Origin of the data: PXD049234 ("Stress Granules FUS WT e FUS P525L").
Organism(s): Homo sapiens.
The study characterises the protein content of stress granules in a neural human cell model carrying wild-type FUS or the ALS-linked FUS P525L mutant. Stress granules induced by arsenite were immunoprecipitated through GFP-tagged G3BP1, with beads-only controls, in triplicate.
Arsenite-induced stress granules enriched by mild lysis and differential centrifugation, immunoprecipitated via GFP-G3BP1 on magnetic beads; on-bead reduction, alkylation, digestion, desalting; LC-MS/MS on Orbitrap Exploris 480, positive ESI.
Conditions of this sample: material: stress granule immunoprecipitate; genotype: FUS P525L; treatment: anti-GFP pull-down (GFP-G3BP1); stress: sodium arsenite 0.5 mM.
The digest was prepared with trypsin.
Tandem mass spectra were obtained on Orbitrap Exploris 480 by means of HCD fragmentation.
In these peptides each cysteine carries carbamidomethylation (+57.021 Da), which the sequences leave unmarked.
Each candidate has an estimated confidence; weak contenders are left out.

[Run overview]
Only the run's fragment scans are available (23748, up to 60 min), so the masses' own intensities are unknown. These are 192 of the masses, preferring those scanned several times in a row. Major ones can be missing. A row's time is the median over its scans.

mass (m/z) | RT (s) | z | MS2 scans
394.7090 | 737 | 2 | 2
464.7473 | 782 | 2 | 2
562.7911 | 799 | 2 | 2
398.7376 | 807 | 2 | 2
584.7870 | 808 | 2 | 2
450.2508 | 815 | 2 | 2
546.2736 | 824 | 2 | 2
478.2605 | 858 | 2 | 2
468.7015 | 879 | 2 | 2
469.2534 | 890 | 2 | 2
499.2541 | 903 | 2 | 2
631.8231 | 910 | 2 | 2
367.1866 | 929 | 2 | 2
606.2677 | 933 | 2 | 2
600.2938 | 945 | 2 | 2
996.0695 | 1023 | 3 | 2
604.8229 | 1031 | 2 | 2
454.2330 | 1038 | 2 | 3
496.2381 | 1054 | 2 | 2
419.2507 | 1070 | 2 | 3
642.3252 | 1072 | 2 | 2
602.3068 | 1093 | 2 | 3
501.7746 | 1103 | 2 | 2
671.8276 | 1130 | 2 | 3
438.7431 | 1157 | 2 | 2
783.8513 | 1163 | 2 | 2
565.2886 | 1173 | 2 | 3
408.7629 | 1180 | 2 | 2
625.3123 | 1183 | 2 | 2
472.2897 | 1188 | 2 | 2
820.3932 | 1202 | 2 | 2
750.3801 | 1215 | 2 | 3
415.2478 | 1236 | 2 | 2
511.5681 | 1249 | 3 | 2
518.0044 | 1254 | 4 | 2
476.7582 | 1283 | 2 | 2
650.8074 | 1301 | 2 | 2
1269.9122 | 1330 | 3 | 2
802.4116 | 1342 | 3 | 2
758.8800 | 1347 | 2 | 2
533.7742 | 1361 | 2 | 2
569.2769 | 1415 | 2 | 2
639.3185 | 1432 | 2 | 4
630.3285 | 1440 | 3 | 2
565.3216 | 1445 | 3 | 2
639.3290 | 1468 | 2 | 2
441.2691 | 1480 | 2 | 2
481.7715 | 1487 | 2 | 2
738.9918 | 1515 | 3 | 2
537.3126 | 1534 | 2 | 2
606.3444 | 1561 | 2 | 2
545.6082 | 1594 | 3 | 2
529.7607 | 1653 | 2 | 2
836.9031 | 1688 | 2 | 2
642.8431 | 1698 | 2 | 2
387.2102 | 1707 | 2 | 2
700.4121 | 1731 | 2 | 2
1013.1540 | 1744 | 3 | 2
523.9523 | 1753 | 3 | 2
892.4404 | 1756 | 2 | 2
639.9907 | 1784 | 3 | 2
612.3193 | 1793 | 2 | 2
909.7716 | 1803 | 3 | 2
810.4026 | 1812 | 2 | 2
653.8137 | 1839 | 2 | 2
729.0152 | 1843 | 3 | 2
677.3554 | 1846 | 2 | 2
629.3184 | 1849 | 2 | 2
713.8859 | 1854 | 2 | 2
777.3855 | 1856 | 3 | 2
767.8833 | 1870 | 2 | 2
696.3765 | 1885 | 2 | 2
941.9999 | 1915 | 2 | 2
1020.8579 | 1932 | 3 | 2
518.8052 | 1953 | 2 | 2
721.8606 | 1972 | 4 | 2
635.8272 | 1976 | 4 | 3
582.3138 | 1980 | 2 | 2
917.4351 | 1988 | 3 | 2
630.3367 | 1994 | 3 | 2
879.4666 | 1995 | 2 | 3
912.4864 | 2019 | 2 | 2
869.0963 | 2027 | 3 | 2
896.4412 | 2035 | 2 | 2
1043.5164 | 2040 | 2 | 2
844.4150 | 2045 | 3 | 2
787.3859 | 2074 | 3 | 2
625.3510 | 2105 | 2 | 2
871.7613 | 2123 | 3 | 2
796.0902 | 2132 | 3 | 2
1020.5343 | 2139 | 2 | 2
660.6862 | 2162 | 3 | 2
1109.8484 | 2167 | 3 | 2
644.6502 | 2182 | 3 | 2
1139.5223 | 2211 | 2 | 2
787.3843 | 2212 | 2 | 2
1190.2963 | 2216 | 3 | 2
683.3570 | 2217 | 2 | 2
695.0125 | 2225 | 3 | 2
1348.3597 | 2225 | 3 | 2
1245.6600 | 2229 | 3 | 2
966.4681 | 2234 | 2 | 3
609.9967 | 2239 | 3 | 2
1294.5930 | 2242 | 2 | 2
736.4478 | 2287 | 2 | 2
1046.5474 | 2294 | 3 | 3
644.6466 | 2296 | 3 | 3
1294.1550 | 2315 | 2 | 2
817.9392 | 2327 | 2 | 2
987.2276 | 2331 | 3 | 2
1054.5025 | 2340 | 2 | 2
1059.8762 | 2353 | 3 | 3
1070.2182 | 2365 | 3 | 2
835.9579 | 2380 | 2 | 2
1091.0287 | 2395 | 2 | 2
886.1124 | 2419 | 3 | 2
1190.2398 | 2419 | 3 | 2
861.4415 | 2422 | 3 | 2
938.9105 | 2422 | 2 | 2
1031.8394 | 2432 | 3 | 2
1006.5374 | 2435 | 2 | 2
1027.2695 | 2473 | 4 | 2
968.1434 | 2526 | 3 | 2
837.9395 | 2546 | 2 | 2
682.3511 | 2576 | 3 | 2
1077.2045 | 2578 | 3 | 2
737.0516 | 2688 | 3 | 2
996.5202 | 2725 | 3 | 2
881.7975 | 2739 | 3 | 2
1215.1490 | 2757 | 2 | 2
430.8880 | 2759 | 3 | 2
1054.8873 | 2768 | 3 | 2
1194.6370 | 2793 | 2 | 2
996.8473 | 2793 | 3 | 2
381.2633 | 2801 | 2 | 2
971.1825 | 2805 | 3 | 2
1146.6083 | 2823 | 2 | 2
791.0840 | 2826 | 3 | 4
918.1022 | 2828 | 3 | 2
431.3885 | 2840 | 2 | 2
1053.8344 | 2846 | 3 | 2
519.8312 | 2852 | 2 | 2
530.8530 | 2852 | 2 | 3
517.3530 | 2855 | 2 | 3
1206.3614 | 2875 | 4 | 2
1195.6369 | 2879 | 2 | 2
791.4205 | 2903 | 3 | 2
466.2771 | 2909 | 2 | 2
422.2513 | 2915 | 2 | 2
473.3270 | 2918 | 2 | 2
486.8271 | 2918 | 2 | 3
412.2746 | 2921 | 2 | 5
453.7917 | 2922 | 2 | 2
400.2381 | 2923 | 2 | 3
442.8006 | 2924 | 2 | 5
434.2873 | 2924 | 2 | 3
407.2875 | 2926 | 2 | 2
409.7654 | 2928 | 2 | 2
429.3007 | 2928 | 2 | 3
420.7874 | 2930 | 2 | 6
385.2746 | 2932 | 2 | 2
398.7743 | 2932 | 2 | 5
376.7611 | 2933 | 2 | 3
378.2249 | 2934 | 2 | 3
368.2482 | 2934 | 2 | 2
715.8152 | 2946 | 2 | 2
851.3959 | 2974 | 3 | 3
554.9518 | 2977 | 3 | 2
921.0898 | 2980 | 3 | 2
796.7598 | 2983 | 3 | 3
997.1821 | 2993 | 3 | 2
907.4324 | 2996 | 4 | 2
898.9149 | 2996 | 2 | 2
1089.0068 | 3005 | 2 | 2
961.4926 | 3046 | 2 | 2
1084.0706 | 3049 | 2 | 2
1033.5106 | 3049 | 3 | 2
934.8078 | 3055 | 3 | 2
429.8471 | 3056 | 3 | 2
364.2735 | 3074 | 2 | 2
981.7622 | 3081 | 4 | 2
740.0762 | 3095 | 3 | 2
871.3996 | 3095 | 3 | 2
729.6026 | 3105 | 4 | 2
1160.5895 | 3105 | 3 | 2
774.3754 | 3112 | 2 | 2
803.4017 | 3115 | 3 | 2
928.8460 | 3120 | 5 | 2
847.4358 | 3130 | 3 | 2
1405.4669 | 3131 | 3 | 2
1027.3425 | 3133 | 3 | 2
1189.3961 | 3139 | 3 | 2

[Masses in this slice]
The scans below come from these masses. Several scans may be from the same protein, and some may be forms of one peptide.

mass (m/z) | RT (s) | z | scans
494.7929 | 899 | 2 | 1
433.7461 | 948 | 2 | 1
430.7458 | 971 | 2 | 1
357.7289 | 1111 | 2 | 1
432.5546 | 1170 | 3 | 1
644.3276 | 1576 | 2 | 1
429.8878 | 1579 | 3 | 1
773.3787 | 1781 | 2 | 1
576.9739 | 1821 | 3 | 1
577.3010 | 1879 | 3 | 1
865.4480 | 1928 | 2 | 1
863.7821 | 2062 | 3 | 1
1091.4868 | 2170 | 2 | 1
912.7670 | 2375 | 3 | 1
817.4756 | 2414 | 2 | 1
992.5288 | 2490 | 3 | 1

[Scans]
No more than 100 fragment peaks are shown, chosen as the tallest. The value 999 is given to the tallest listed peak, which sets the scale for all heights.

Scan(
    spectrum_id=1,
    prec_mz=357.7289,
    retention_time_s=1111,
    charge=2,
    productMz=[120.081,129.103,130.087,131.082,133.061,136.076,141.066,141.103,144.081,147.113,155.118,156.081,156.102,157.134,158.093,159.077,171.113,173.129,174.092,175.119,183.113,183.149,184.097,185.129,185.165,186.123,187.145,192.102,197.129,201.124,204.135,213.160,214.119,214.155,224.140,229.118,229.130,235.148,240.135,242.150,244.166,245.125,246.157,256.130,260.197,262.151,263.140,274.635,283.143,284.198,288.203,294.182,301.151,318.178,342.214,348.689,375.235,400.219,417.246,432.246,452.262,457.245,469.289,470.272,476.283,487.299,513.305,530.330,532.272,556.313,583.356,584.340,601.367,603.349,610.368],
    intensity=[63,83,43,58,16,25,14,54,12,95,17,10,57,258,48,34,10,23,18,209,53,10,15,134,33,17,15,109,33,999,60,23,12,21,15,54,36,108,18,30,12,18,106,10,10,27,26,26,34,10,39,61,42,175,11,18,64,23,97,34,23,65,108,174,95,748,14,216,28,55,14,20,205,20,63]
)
Peak annotations:
m/z 147.113: y1 +K
m/z 204.135: y2 +G
m/z 318.178: y3 +N
m/z 417.246: y4 +V
m/z 530.330: y5 +L
m/z 601.367: y6 +A
m/z 185.129: b2 +LA
m/z 129.103: y1-18
m/z 130.087: y1-17
m/z 186.123: y2-18
m/z 301.151: y3-17
m/z 400.219: y4-17
m/z 513.305: y5-17
m/z 584.340: y6-17
m/z 157.134: a2
m/z 284.198: int ALV
Leading candidate: LALVNGK [99%]

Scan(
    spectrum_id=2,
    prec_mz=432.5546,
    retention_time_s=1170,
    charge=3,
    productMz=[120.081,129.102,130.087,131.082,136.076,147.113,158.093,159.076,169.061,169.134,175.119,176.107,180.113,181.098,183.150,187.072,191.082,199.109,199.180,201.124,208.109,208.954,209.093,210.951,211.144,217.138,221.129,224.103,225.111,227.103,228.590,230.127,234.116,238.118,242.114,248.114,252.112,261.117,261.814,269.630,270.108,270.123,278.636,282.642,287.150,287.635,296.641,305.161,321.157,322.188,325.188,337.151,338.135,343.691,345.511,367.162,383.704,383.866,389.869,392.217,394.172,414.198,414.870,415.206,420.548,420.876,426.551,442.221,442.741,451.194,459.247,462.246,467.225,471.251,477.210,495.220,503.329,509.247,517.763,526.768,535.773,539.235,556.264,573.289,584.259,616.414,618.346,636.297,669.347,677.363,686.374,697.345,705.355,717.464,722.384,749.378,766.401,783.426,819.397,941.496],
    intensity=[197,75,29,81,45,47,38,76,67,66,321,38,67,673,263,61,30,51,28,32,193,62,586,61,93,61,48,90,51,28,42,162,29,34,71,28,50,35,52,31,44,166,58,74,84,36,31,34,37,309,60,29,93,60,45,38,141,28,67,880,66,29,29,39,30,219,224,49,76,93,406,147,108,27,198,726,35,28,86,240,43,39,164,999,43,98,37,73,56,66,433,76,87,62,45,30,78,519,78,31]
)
Peak annotations:
m/z 175.119: y1 +R
m/z 322.188: y2 +F
m/z 459.247: y3 +H
m/z 230.127: y3^2+
m/z 573.289: y4 +N
m/z 287.150: y4^2+
m/z 686.374: y5 +L
m/z 343.691: y5^2+
m/z 783.426: y6 +P
m/z 392.217: y6^2+
m/z 442.741: y7^2+ +T
m/z 941.496: y8 +G
m/z 471.251: y8^2+
m/z 535.773: y9^2+ +E
m/z 389.869: y10^3+ +P
m/z 158.093: y1-17
m/z 305.161: y2-17
m/z 442.221: y3-17
m/z 556.264: y4-17
m/z 278.636: y4-17^2+
m/z 669.347: y5-17
m/z 766.401: y6-17
m/z 383.704: y6-17^2+
m/z 462.246: y8-18^2+
m/z 526.768: y9-18^2+
m/z 208.109: b2-18
m/z 209.093: b2-17
m/z 337.151: b3-18
m/z 338.135: b3-17
m/z 394.172: b4-18
m/z 495.220: b5-18
m/z 705.355: b7-18
m/z 819.397: b8-18
m/z 426.551: precursor-18^3+
m/z 131.082: int GT-28
m/z 159.076: int GT
m/z 169.061: int EG-18
m/z 181.098: int TP-18
m/z 183.150: int PL-28
m/z 187.072: int EG
m/z 199.109: int TP
m/z 211.144: int PL
m/z 227.103: int PE
m/z 252.112: int NH
m/z 325.188: int PLN
m/z 120.081: immonium F
Leading candidate: QPEGTPLNHFR [99%]

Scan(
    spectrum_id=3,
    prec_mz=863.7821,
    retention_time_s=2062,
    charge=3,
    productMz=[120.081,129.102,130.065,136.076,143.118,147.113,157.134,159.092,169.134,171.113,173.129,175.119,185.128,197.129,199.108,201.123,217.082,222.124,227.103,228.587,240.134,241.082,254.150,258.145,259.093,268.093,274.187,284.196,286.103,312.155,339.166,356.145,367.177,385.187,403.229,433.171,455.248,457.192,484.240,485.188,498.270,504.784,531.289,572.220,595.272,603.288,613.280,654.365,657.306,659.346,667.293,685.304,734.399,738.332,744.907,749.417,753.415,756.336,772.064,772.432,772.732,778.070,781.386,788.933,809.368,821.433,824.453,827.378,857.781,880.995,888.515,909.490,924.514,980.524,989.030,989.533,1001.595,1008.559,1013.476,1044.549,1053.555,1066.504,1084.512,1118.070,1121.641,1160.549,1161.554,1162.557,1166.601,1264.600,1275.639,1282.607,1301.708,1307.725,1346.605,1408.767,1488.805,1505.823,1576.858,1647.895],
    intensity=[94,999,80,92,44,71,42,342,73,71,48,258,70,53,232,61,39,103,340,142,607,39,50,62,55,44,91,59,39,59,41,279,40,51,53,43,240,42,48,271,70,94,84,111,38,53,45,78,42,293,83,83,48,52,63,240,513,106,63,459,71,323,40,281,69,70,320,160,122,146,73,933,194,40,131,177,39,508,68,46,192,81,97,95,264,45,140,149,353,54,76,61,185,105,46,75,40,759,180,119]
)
Peak annotations:
m/z 175.119: y1 +R
m/z 403.229: y3 +VE
m/z 531.289: y4 +Q
m/z 659.346: y5 +Q
m/z 772.432: y6 +L
m/z 909.490: y7 +H
m/z 455.248: y7^2+
m/z 1008.559: y8 +V
m/z 504.784: y8^2+
m/z 1121.641: y9 +L
m/z 1307.725: y10 +W
m/z 654.365: y10^2+
m/z 1408.767: y11 +T
m/z 1505.823: y12 +P
m/z 753.415: y12^2+
m/z 1576.858: y13 +A
m/z 788.933: y13^2+
m/z 1647.895: y14 +A
m/z 824.453: y14^2+
m/z 880.995: y15^2+ +L
m/z 924.514: y16^2+ +S
m/z 989.030: y17^2+ +E
m/z 1053.555: y18^2+ +E
m/z 1118.070: y19^2+ +E
m/z 1166.601: y20^2+ +P
m/z 778.070: y20^3+
m/z 258.145: b2 +EK
m/z 484.240: b4 +PE
m/z 613.280: b5 +E
m/z 1013.476: b9
m/z 1084.512: b10 +A
m/z 1282.607: b12 +PT
m/z 1488.805: y12-17
m/z 744.907: y12-17^2+
m/z 980.524: y17-17^2+
m/z 1044.549: y18-18^2+
m/z 240.134: b2-18
m/z 595.272: b5-18
m/z 1066.504: b10-18
m/z 1264.600: b12-18
m/z 857.781: precursor-18^3+
m/z 157.134: int LA-28
m/z 171.113: int PT-28
m/z 173.129: int SL-28
m/z 185.128: int LA
m/z 199.108: int PT
m/z 201.123: int SL
m/z 217.082: int ES
m/z 227.103: int PE
m/z 241.082: int EE-18
m/z 259.093: int EE
m/z 356.145: int PEE
m/z 367.177: int PTW-18
m/z 385.187: int PTW
m/z 485.188: int PEEE
m/z 498.270: int PTWL
m/z 572.220: int PEEES
m/z 685.304: int PEEESL
m/z 734.399: int PTWLVH
m/z 159.092: immonium W
m/z 989.533: y17^2+ iso1
Leading candidate: EKPEEESLAAPTWLVHLQQVER [99%]

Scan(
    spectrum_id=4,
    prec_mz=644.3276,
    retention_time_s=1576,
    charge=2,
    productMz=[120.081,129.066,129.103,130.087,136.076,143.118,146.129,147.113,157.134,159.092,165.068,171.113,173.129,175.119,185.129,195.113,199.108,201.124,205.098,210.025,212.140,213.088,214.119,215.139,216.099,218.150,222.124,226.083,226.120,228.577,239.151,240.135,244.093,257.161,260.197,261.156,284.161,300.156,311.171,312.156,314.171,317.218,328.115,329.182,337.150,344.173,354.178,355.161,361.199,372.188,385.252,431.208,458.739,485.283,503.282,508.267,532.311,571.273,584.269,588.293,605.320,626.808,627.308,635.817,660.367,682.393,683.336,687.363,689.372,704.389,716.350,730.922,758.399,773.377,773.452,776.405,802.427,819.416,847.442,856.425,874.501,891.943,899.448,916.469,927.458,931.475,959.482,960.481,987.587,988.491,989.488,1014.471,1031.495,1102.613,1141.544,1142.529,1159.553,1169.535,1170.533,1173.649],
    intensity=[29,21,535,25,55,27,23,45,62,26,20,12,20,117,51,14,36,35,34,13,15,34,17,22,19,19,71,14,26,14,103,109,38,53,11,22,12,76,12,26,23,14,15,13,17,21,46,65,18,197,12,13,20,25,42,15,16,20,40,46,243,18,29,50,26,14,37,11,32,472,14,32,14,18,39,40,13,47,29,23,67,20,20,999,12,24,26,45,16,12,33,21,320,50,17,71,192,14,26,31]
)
Peak annotations:
m/z 175.119: y1 +R
m/z 361.199: y2 +W
m/z 508.267: y3 +F
m/z 605.320: y4 +P
m/z 704.389: y5 +V
m/z 819.416: y6 +D
m/z 916.469: y7 +P
m/z 458.739: y7^2+
m/z 1031.495: y8 +D
m/z 1159.553: y9 +Q
m/z 257.161: b2 +KQ
m/z 372.188: b3 +D
m/z 584.269: b5 +PD
m/z 683.336: b6 +V
m/z 927.458: b8 +PF
m/z 344.173: y2-17
m/z 588.293: y4-17
m/z 687.363: y5-17
m/z 899.448: y7-17
m/z 1014.471: y8-17
m/z 1141.544: y9-18
m/z 1142.529: y9-17
m/z 571.273: y9-18^2+
m/z 239.151: b2-18
m/z 240.135: b2-17
m/z 354.178: b3-18
m/z 355.161: b3-17
m/z 635.817: precursor-17^2+
m/z 213.088: int DP
m/z 216.099: int QD-28
m/z 244.093: int QD
m/z 312.156: int PDV
m/z 328.115: int DPD
m/z 431.208: int PFW
m/z 120.081: immonium F
m/z 159.092: immonium W
Leading candidate: KQDPDVPFWR [99%]

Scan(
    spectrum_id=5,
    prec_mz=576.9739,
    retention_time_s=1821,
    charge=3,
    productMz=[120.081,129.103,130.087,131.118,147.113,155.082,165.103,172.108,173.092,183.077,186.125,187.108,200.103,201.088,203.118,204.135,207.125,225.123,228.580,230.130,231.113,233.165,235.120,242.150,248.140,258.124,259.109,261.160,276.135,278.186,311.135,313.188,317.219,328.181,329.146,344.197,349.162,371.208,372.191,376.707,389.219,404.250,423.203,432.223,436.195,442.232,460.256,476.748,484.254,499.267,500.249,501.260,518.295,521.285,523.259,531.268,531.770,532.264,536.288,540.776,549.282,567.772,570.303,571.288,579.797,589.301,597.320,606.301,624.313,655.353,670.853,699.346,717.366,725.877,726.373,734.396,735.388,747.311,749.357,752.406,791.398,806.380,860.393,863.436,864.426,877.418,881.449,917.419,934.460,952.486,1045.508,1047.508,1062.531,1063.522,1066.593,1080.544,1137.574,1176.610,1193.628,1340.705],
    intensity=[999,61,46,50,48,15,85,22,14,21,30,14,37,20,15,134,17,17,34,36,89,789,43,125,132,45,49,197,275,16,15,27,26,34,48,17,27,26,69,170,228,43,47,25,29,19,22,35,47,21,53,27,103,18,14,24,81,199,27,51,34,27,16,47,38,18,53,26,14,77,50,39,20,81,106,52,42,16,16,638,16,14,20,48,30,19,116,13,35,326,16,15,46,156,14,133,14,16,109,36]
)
Peak annotations:
m/z 147.113: y1 +K
m/z 204.135: y2 +G
m/z 317.219: y3 +L
m/z 404.250: y4 +S
m/z 518.295: y5 +N
m/z 655.353: y6 +H
m/z 328.181: y6^2+
m/z 752.406: y7 +P
m/z 376.707: y7^2+
m/z 881.449: y8 +E
m/z 952.486: y9 +A
m/z 476.748: y9^2+
m/z 1080.544: y10 +Q
m/z 540.776: y10^2+
m/z 1193.628: y11 +L
m/z 597.320: y11^2+
m/z 1340.705: y12 +F
m/z 670.853: y12^2+
m/z 261.160: b2 +LF
m/z 389.219: b3 +Q
m/z 536.288: b4 +F
m/z 129.103: y1-18
m/z 130.087: y1-17
m/z 186.125: y2-18
m/z 187.108: y2-17
m/z 734.396: y7-18
m/z 863.436: y8-18
m/z 864.426: y8-17
m/z 432.223: y8-18^2+
m/z 1062.531: y10-18
m/z 1063.522: y10-17
m/z 531.770: y10-18^2+
m/z 532.264: y10-17^2+
m/z 1176.610: y11-17
m/z 725.877: y13-18^2+
m/z 726.373: y13-17^2+
m/z 371.208: b3-18
m/z 372.191: b3-17
m/z 233.165: a2
m/z 172.108: int QA-28
m/z 173.092: int AE-28
m/z 183.077: int AE-18
m/z 200.103: int QA
m/z 201.088: int AE
m/z 207.125: int PH-28
m/z 235.120: int PH
m/z 242.150: int LQ
m/z 248.140: int FQ-28
m/z 276.135: int FQ
m/z 311.135: int QAE-18
m/z 313.188: int LQA
m/z 329.146: int QAE
m/z 349.162: int PHN
m/z 423.203: int FQF
m/z 436.195: int PHNS
m/z 442.232: int LQAE
m/z 460.256: int FLQA
m/z 549.282: int PHNSL
m/z 606.301: int PHNSLG
m/z 120.081: immonium F
Leading candidate: LFQFLQAEPHNSLGK [99%]

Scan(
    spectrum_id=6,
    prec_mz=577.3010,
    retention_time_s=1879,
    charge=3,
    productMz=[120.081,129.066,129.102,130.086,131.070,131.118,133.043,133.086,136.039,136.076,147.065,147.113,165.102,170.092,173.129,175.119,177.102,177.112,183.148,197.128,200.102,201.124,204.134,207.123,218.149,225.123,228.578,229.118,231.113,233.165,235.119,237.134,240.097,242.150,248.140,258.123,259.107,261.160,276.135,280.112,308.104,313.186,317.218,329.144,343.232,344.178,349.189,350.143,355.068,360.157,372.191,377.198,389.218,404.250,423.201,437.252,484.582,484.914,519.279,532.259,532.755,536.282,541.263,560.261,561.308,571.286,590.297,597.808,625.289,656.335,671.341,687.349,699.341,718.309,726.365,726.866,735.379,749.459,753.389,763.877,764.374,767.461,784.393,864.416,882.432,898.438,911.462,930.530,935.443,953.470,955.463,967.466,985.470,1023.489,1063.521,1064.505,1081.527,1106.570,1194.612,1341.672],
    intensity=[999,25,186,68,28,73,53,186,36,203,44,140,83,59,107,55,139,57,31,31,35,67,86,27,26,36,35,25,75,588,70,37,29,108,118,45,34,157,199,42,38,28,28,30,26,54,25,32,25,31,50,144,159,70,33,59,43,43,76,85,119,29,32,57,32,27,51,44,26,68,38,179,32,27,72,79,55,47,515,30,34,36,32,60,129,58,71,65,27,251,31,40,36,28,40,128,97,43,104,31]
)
Compared with scan 5, the neutral mass is about 0.98 Da heavier. Shared peaks include that scan's b2, b3, b4, y1, y2, y3 and y4. Moved by the same mass, divided by the ion's charge: scan 5's y5 to 519.279, y6 to 656.335, y7 to 753.389, y7^2+ to 377.198, y8 to 882.432.
Peak annotations:
m/z 147.113: y1 +K
m/z 204.134: y2 +G
m/z 317.218: y3 +L
m/z 404.250: y4 +S
m/z 519.279: y5 +N[Deamidated]
m/z 656.335: y6 +H
m/z 753.389: y7 +P
m/z 377.198: y7^2+
m/z 882.432: y8 +E
m/z 953.470: y9 +A
m/z 1081.527: y10 +Q
m/z 541.263: y10^2+
m/z 1194.612: y11 +L
m/z 597.808: y11^2+
m/z 1341.672: y12 +F
m/z 671.341: y12^2+
m/z 735.379: y13^2+ +Q
m/z 261.160: b2 +LF
m/z 389.218: b3 +Q
m/z 536.282: b4 +F
m/z 129.102: y1-18
m/z 130.086: y1-17
m/z 864.416: y8-18
m/z 1063.521: y10-18
m/z 1064.505: y10-17
m/z 532.259: y10-18^2+
m/z 532.755: y10-17^2+
m/z 726.365: y13-18^2+
m/z 726.866: y13-17^2+
m/z 372.191: b3-17
m/z 233.165: a2
m/z 173.129: int SL-28
m/z 200.102: int QA
m/z 201.124: int SL
m/z 207.123: int PH-28
m/z 235.119: int PH
m/z 242.150: int LQ
m/z 248.140: int FQ-28
m/z 276.135: int FQ
m/z 313.186: int LQA
m/z 329.144: int QAE
m/z 350.143: int PHN[Deamidated]
m/z 423.201: int FQF
m/z 120.081: immonium F
Leading candidate: LFQFLQAEPHN[Deamidated]SLGK [99%]

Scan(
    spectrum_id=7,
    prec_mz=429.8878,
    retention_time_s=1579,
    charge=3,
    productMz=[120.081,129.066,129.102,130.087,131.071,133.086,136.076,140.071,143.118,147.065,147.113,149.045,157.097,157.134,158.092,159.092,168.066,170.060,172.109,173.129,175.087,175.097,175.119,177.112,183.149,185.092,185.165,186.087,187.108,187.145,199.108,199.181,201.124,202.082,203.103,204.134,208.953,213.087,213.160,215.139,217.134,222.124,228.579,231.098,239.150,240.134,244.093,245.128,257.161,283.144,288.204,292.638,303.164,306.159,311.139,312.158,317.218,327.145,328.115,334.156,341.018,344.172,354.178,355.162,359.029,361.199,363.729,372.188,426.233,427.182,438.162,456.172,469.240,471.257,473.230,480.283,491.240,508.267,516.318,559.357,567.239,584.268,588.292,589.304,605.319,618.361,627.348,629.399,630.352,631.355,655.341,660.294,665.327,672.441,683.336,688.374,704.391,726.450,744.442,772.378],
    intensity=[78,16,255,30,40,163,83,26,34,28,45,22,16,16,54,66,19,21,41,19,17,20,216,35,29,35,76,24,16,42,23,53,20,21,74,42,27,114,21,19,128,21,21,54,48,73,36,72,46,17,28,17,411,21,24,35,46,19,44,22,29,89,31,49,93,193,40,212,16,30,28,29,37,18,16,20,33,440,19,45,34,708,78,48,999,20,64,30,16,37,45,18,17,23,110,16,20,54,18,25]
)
Same neutral mass as scan 4, in a different charge state and at about the same time. The peaks in common include that scan's b3, b5, b6, y1, y2, y3, y4 and y5.
Peak annotations:
m/z 175.119: y1 +R
m/z 361.199: y2 +W
m/z 508.267: y3 +F
m/z 605.319: y4 +P
m/z 303.164: y4^2+
m/z 704.391: y5 +V
m/z 306.159: y7^3+ +PD
m/z 257.161: b2 +KQ
m/z 372.188: b3 +D
m/z 469.240: b4 +P
m/z 584.268: b5 +D
m/z 292.638: b5^2+
m/z 683.336: b6 +V
m/z 158.092: y1-17
m/z 344.172: y2-17
m/z 491.240: y3-17
m/z 588.292: y4-17
m/z 239.150: b2-18
m/z 240.134: b2-17
m/z 120.081: b2-18^2+
m/z 354.178: b3-18
m/z 355.162: b3-17
m/z 567.239: b5-17
m/z 665.327: b6-18
m/z 655.341: a6
m/z 185.092: int DP-28
m/z 213.087: int DP
m/z 217.134: int PF-28
m/z 244.093: int QD
m/z 245.128: int PF
m/z 312.158: int PDV
m/z 328.115: int DPD
m/z 334.156: int FW
m/z 427.182: int DPDV
m/z 456.172: int QDPD
m/z 159.092: immonium W
Leading candidate: KQDPDVPFWR [99%]

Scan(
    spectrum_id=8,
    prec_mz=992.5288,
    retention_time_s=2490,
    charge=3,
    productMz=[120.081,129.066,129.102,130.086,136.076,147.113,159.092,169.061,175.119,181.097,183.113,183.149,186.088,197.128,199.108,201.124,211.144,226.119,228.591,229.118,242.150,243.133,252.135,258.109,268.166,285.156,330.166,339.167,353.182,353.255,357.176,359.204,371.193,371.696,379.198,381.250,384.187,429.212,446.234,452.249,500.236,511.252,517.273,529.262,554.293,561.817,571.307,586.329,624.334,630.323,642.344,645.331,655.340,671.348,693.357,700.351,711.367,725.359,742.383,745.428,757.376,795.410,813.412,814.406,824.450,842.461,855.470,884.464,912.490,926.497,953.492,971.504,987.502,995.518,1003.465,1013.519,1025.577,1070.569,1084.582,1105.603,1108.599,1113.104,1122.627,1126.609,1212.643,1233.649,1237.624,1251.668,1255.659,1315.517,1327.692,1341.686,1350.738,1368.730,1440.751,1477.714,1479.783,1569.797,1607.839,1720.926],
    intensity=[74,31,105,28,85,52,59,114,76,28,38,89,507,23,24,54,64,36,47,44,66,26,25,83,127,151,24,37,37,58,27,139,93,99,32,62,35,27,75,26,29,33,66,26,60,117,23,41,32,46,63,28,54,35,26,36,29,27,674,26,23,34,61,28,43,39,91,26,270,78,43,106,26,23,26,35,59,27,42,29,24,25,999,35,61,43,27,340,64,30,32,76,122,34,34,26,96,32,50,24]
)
Peak annotations:
m/z 175.119: y1 +R
m/z 359.204: y3 +PS
m/z 446.234: y4 +S
m/z 517.273: y5 +A
m/z 645.331: y6 +Q
m/z 371.696: y7^2+ +P
m/z 855.470: y8 +L
m/z 912.490: y9 +G
m/z 1025.577: y10 +L
m/z 1122.627: y11 +P
m/z 561.817: y11^2+
m/z 1251.668: y12 +E
m/z 1350.738: y13 +V
m/z 1479.783: y14 +E
m/z 1607.839: y15 +Q
m/z 1720.926: y16 +L
m/z 186.088: b2 +GQ
m/z 285.156: b3 +V
m/z 554.293: b6 +PTA
m/z 655.340: b7 +T
m/z 813.412: b9 +SA
m/z 926.497: b10 +L
m/z 1013.519: b11 +S
m/z 1126.609: b12 +L
m/z 1255.659: b13 +E
m/z 1368.730: b14 +L
m/z 429.212: y4-17
m/z 1105.603: y11-17
m/z 1233.649: y12-18
m/z 169.061: b2-17
m/z 995.518: b11-18
m/z 1108.599: b12-18
m/z 181.097: int PT-18
m/z 183.113: int LS-18
m/z 183.149: int PL-28
m/z 197.128: int VP
m/z 199.108: int PT
m/z 201.124: int LS
m/z 211.144: int PL
m/z 226.119: int PQ
m/z 229.118: int EV
m/z 242.150: int LQ
m/z 243.133: int LE
m/z 258.109: int QE
m/z 268.166: int PLG
m/z 330.166: int SLE
m/z 339.167: int QEV-18
m/z 353.182: int ELQ-18
m/z 357.176: int QEV
m/z 371.193: int ELQ
m/z 381.250: int PLGL
m/z 384.187: int PQAS
m/z 500.236: int ELQE
m/z 529.262: int PTATSA
Leading candidate: GQVPTATSALSLELQEVEPLGLPQASPSR [99%]

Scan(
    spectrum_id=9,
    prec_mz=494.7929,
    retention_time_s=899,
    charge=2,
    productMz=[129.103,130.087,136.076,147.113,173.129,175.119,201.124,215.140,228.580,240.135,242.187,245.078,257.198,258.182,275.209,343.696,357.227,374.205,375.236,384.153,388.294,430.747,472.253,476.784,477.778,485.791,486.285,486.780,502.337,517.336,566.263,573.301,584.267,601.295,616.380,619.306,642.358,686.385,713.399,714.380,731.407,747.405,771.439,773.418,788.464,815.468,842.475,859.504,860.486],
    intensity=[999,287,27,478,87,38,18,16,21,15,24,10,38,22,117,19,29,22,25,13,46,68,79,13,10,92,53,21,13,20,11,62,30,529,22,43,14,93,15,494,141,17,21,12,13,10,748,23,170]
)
Peak annotations:
m/z 147.113: y1 +K
m/z 275.209: y2 +K
m/z 388.294: y3 +I
m/z 517.336: y4 +E
m/z 788.464: y6 +RD
m/z 201.124: b2 +SI
m/z 357.227: b3 +R
m/z 472.253: b4 +D
m/z 601.295: b5 +E
m/z 714.380: b6 +I
m/z 842.475: b7 +K
m/z 129.103: y1-18
m/z 130.087: y1-17
m/z 257.198: y2-18
m/z 258.182: y2-17
m/z 771.439: y6-17
m/z 584.267: b5-17
m/z 173.129: a2
m/z 573.301: a5
m/z 686.385: a6
m/z 485.791: precursor-18^2+
m/z 486.285: precursor-17^2+
m/z 242.187: int IK
m/z 245.078: int DE
Leading candidate: SIRDEIKK [99%]

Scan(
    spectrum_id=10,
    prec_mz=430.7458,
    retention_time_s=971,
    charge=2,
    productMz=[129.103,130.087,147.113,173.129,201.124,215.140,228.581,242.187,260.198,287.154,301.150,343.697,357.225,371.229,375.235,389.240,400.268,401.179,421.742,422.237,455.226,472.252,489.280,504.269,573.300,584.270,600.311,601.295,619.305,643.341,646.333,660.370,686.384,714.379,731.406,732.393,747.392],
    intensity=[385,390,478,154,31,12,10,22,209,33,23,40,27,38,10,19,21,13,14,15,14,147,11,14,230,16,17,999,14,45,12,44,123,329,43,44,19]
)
Relative to scan 9, the neutral mass is about 128.09 Da lighter. Shared peaks include that scan's b2, b3, b4, b5, b6 and y1. Moved by the same mass: scan 9's y3 to 260.198 (y2 here), y4 to 389.240 (y3 here), y6 to 660.370 (y5 here).
Peak annotations:
m/z 147.113: y1 +K
m/z 260.198: y2 +I
m/z 389.240: y3 +E
m/z 504.269: y4 +D
m/z 660.370: y5 +R
m/z 201.124: b2 +SI
m/z 357.225: b3 +R
m/z 472.252: b4 +D
m/z 601.295: b5 +E
m/z 301.150: b5^2+
m/z 714.379: b6 +I
m/z 129.103: y1-18
m/z 130.087: y1-17
m/z 242.187: y2-18
m/z 371.229: y3-18
m/z 643.341: y5-17
m/z 455.226: b4-17
m/z 584.270: b5-17
m/z 173.129: a2
m/z 573.300: a5
m/z 686.384: a6
m/z 421.742: precursor-18^2+
m/z 422.237: precursor-17^2+
m/z 401.179: int RDE
Leading candidate: SIRDEIK [99%]

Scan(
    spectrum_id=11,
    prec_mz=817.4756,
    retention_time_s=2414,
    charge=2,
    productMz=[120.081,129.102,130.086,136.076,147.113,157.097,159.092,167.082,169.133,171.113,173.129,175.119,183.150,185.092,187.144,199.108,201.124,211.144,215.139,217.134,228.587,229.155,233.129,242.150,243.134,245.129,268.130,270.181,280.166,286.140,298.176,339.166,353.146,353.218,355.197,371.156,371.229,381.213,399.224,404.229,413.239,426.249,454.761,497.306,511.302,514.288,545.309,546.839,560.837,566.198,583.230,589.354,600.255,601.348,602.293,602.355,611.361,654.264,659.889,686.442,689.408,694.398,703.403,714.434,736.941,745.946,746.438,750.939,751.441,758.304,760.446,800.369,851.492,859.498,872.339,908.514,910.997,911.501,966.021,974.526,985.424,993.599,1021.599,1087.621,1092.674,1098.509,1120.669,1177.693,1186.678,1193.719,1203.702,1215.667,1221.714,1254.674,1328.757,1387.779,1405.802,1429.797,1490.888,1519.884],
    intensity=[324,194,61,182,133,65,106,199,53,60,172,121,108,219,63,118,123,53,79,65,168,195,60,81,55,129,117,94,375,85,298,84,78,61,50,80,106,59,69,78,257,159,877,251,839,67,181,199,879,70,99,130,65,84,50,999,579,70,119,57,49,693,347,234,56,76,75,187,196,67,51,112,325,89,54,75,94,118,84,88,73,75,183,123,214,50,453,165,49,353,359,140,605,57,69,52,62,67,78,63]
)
Peak annotations:
m/z 229.155: y2 +LP
m/z 413.239: y4 +PS
m/z 514.288: y5 +T
m/z 601.348: b5
m/z 714.434: b6 +L
m/z 851.492: b7 +H
m/z 426.249: b7^2+
m/z 908.514: b8 +G
m/z 454.761: b8^2+
m/z 1021.599: b9 +L
m/z 511.302: b9^2+
m/z 1120.669: b10 +V
m/z 560.837: b10^2+
m/z 1221.714: b11 +T
m/z 611.361: b11^2+
m/z 659.889: b12^2+ +P
m/z 1405.802: b13 +S
m/z 703.403: b13^2+
m/z 211.144: y2-18
m/z 298.176: y3-18
m/z 1203.702: b11-18
m/z 602.355: b11-18^2+
m/z 1387.779: b13-18
m/z 694.398: b13-18^2+
m/z 750.939: b14-18^2+
m/z 686.442: a6
m/z 993.599: a9
m/z 1092.674: a10
m/z 1193.719: a11
m/z 157.097: int PS-28
m/z 167.082: int PS-18
m/z 171.113: int GL
m/z 173.129: int LS-28
m/z 185.092: int PS
m/z 199.108: int TP
m/z 201.124: int LS
m/z 268.130: int TPS-18
m/z 270.181: int GLV
m/z 286.140: int TPS
m/z 371.229: int GLVT
m/z 399.224: int TPSL
m/z 751.441: b14-18^2+ iso1
Leading candidate: RLSLMLHGLVTPSLP [99%]

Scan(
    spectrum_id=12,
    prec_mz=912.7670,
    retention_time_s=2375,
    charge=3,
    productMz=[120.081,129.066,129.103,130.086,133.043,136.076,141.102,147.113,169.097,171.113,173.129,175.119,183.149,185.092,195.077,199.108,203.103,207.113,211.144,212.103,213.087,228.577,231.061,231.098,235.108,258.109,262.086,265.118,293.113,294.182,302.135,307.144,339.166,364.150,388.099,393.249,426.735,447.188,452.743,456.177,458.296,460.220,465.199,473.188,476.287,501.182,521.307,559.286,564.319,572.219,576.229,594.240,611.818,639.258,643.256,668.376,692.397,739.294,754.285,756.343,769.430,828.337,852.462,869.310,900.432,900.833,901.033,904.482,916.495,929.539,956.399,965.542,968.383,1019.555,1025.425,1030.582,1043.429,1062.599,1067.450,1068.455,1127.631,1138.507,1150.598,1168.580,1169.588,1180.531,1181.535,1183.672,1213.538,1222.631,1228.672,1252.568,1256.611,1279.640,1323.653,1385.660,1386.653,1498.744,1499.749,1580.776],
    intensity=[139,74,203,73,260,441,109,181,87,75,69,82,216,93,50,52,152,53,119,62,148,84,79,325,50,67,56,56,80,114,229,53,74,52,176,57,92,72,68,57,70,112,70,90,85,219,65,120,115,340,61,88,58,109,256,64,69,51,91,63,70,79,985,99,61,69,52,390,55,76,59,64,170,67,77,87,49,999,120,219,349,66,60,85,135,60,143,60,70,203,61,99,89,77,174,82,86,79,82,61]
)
Peak annotations:
m/z 147.113: y1 +K
m/z 294.182: y2 +F
m/z 393.249: y3 +V
m/z 521.307: y4 +Q
m/z 668.376: y5 +F
m/z 852.462: y7 +PS
m/z 426.735: y7^2+
m/z 965.542: y8 +L
m/z 1062.599: y9 +P
m/z 1222.631: y10 +C
m/z 611.818: y10^2+
m/z 1580.776: y14
m/z 231.098: b2 +TE
m/z 302.135: b3 +A
m/z 465.199: b4 +Y
m/z 594.240: b5 +E
m/z 828.337: b7 +YA
m/z 956.399: b8 +Q
m/z 1043.429: b9 +S
m/z 1213.538: b11 +LG
m/z 129.103: y1-18
m/z 130.086: y1-17
m/z 213.087: b2-18
m/z 447.188: b4-18
m/z 576.229: b5-18
m/z 739.294: b6-18
m/z 1025.425: b9-18
m/z 1138.507: b10-18
m/z 203.103: a2
m/z 129.066: int GA
m/z 171.113: int LG
m/z 183.149: int PL-28
m/z 185.092: int PS
m/z 207.113: int AY-28
m/z 211.144: int PL
m/z 235.108: int AY
m/z 258.109: int GAE
m/z 262.086: int TC
m/z 265.118: int YE-28
m/z 293.113: int YE
m/z 364.150: int EAY
m/z 456.177: int YEY
m/z 460.220: int PSFQ
m/z 559.286: int PSFQV
m/z 120.081: immonium F
m/z 133.043: immonium C(cam)
m/z 136.076: immonium Y
Leading candidate: TEAYEYAQSLGAETCPLPSFQVFK [99%]

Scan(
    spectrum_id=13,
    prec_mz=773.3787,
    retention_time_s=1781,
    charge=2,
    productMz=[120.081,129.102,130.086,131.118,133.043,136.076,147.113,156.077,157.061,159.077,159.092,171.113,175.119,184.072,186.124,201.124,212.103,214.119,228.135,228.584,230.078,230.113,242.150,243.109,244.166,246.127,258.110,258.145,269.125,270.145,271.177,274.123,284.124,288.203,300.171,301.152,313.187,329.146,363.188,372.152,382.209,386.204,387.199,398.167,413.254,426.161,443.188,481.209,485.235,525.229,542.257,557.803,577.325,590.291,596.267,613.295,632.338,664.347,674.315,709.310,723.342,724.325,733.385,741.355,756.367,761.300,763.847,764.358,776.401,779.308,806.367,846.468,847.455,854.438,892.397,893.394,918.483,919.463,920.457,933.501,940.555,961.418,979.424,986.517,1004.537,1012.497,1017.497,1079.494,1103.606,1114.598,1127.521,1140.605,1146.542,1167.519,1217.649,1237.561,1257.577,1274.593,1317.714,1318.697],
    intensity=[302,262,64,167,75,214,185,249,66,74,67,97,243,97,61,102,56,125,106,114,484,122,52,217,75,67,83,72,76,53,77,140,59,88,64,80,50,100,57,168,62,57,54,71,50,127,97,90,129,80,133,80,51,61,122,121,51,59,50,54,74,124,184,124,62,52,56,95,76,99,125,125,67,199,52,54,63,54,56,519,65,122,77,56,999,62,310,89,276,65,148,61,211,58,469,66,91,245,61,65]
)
Peak annotations:
m/z 156.077: y1 +H
m/z 243.109: y2 +S
m/z 372.152: y3 +E
m/z 485.235: y4 +L
m/z 613.295: y5 +Q
m/z 741.355: y6 +Q
m/z 854.438: y7 +L
m/z 1017.497: y8 +Y
m/z 1146.542: y9 +E
m/z 1274.593: y10 +Q
m/z 171.113: b2 +LG
m/z 596.267: y5-17
m/z 723.342: y6-18
m/z 724.325: y6-17
m/z 1257.577: y10-17
m/z 382.209: b4-18
m/z 674.315: b6-18
m/z 244.166: a3
m/z 136.076: immonium Y
Leading candidate: LGTQEYLQQLESH [99%]

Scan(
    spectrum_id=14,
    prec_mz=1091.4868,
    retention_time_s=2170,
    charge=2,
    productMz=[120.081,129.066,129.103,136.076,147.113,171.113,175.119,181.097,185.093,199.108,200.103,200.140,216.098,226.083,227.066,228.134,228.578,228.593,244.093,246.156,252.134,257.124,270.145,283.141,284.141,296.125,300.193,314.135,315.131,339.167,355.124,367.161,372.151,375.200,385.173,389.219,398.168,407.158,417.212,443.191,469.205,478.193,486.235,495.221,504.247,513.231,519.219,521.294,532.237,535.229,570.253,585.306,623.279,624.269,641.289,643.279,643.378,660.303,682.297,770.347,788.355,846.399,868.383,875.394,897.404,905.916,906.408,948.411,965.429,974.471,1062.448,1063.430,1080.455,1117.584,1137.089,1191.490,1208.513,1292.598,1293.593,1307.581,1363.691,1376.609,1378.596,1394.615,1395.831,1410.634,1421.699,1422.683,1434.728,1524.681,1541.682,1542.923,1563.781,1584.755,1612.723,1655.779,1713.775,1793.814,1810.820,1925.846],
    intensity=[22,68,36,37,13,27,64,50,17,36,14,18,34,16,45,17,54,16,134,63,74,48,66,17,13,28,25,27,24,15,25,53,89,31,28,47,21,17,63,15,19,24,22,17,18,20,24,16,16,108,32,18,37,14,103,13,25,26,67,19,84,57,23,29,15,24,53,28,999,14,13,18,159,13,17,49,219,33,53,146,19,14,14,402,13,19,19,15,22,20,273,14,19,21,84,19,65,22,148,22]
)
Peak annotations:
m/z 175.119: y1 +R
m/z 246.156: y2 +A
m/z 375.200: y3 +E
m/z 535.229: y4 +C
m/z 682.297: y5 +F
m/z 868.383: y6 +W
m/z 965.429: y7 +P
m/z 1080.455: y8 +D
m/z 1208.513: y9 +Q
m/z 1307.581: y10 +V
m/z 1394.615: y11 +S
m/z 1541.682: y12 +F
m/z 1612.723: y13 +A
m/z 1713.775: y14 +T
m/z 1810.820: y15 +P
m/z 905.916: y15^2+
m/z 1925.846: y16 +D
m/z 129.066: b2 +GA
m/z 257.124: b3 +Q
m/z 372.151: b4 +D
m/z 469.205: b5 +P
m/z 570.253: b6 +T
m/z 641.289: b7 +A
m/z 788.355: b8 +F
m/z 875.394: b9 +S
m/z 948.411: y7-17
m/z 1062.448: y8-18
m/z 1063.430: y8-17
m/z 1191.490: y9-17
m/z 1376.609: y11-18
m/z 897.404: y15-17^2+
m/z 355.124: b4-17
m/z 623.279: b7-18
m/z 624.269: b7-17
m/z 770.347: b8-18
m/z 171.113: int PT-28
m/z 181.097: int PT-18
m/z 199.108: int PT
m/z 200.103: int AQ
m/z 200.140: int VQ-28
m/z 216.098: int QD-28
m/z 228.134: int VQ
m/z 244.093: int QD
m/z 252.134: int PTA-18
m/z 270.145: int PTA
m/z 284.141: int PW
m/z 296.125: int DPT-18
m/z 314.135: int DPT
m/z 315.131: int AQD
m/z 385.173: int DPTA
m/z 417.212: int PTAF
m/z 504.247: int PTAFS
m/z 120.081: immonium F
Leading candidate: GAQDPTAFSVQDPWFCEAR [99%]

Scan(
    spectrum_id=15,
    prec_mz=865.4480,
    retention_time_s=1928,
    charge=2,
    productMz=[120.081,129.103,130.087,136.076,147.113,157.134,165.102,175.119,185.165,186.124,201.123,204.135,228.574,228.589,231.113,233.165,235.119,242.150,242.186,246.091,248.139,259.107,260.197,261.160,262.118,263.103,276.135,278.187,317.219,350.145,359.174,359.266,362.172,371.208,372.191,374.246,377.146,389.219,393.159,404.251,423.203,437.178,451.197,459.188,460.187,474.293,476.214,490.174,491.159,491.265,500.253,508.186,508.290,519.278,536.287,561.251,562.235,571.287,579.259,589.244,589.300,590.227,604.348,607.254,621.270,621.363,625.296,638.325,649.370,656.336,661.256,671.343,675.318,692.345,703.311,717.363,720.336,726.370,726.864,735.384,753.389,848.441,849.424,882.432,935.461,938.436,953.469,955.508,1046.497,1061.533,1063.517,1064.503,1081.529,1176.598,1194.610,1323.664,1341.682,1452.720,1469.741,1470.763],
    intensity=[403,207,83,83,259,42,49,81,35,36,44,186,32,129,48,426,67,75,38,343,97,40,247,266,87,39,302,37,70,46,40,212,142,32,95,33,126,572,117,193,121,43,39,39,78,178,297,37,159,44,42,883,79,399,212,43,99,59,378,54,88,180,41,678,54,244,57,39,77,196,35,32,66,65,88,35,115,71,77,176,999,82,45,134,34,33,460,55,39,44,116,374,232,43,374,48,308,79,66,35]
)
The same neutral mass as scan 6, in a different charge state. Shared peaks include that scan's y6, y7, y8, y9, y10, y11, y12 and y12^2+.
Peak annotations:
m/z 147.113: y1 +K
m/z 204.135: y2 +G
m/z 317.219: y3 +L
m/z 404.251: y4 +S
m/z 519.278: y5 +N[Deamidated]
m/z 656.336: y6 +H
m/z 753.389: y7 +P
m/z 882.432: y8 +E
m/z 953.469: y9 +A
m/z 1081.529: y10 +Q
m/z 1194.610: y11 +L
m/z 1341.682: y12 +F
m/z 671.343: y12^2+
m/z 1469.741: y13 +Q
m/z 261.160: b2 +LF
m/z 389.219: b3 +Q
m/z 536.287: b4 +F
m/z 649.370: b5 +L
m/z 129.103: y1-18
m/z 130.087: y1-17
m/z 186.124: y2-18
m/z 638.325: y6-18
m/z 935.461: y9-18
m/z 1063.517: y10-18
m/z 1064.503: y10-17
m/z 1176.598: y11-18
m/z 589.300: y11-17^2+
m/z 1323.664: y12-18
m/z 1452.720: y13-17
m/z 726.370: y13-18^2+
m/z 726.864: y13-17^2+
m/z 371.208: b3-18
m/z 372.191: b3-17
m/z 233.165: a2
m/z 508.290: a4
m/z 201.123: int SL
m/z 235.119: int PH
m/z 242.150: int LQ
m/z 248.139: int FQ-28
m/z 276.135: int FQ
m/z 350.145: int PHN[Deamidated]
m/z 423.203: int FQF
m/z 437.178: int PHN[Deamidated]S
m/z 120.081: immonium F
Leading candidate: LFQFLQAEPHN[Deamidated]SLGK [99%]

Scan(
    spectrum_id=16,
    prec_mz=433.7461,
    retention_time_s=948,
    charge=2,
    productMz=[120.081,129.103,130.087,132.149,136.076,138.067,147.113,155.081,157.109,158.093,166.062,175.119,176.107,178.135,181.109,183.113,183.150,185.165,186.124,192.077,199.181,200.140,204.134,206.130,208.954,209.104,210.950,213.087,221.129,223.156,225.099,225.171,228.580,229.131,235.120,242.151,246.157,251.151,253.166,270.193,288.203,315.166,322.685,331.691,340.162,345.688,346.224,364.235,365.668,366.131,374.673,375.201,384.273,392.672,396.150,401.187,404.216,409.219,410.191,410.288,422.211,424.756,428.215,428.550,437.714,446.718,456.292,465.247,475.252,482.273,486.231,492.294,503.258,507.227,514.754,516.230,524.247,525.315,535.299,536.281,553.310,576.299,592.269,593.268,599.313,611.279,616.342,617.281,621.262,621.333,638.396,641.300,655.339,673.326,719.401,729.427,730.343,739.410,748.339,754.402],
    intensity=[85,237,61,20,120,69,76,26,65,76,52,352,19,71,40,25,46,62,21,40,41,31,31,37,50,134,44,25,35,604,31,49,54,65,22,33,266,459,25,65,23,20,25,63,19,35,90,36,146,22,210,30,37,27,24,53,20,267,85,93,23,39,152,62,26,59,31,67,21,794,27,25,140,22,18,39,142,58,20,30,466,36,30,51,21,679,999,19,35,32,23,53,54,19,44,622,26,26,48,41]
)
Peak annotations:
m/z 175.119: y1 +R
m/z 246.157: y2 +A
m/z 375.201: y3 +E
m/z 503.258: y4 +Q
m/z 616.342: y5 +L
m/z 729.427: y6 +L
m/z 251.151: b2 +HL
m/z 364.235: b3 +L
m/z 492.294: b4 +Q
m/z 621.333: b5 +E
m/z 157.109: y1-18
m/z 158.093: y1-17
m/z 229.131: y2-17
m/z 486.231: y4-17
m/z 599.313: y5-17
m/z 346.224: b3-18
m/z 223.156: a2
Leading candidate: HLLQEAR [99%]

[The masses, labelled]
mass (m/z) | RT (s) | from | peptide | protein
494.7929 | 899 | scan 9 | SIRDEIKK | EDC4
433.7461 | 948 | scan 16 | HLLQEAR | SEC16A
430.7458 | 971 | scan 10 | SIRDEIK | EDC4
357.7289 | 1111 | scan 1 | LALVNGK | EDC4
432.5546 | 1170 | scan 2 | QPEGTPLNHFR | EDC4
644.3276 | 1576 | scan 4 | KQDPDVPFWR | EDC4
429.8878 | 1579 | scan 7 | KQDPDVPFWR | EDC4
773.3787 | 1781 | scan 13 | LGTQEYLQQLESH | EDC4
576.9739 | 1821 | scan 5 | LFQFLQAEPHNSLGK | EDC4
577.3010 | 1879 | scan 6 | LFQFLQAEPHN[Deamidated]SLGK | EDC4
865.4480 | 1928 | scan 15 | LFQFLQAEPHN[Deamidated]SLGK | EDC4
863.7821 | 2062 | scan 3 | EKPEEESLAAPTWLVHLQQVER | SEC16A
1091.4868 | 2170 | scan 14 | GAQDPTAFSVQDPWFCEAR | KNOP1
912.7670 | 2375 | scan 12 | TEAYEYAQSLGAETCPLPSFQVFK | SEC16A
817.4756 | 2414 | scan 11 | RLSLMLHGLVTPSLP | EDC4
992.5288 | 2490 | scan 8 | GQVPTATSALSLELQEVEPLGLPQASPSR | EDC4

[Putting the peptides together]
- Scans 1, 2, 4, 5, 6, 7, 8, 9, 10, 11, 13 and 15: 9 peptides of Enhancer of mRNA-decapping protein 4 (EDC4, Q6P2E9). These scans cover residues 206-212, 223-233, 359-368, 698-726, 1042-1049, 1143-1155, 1369-1383 and 1387-1401 of its 1401 residues.
- Scans 3, 12 and 16: 3 peptides of Protein transport protein Sec16A (SEC16A, O15027). These scans cover residues 1783-1806, 1864-1885 and 2015-2021 of its 2357 residues.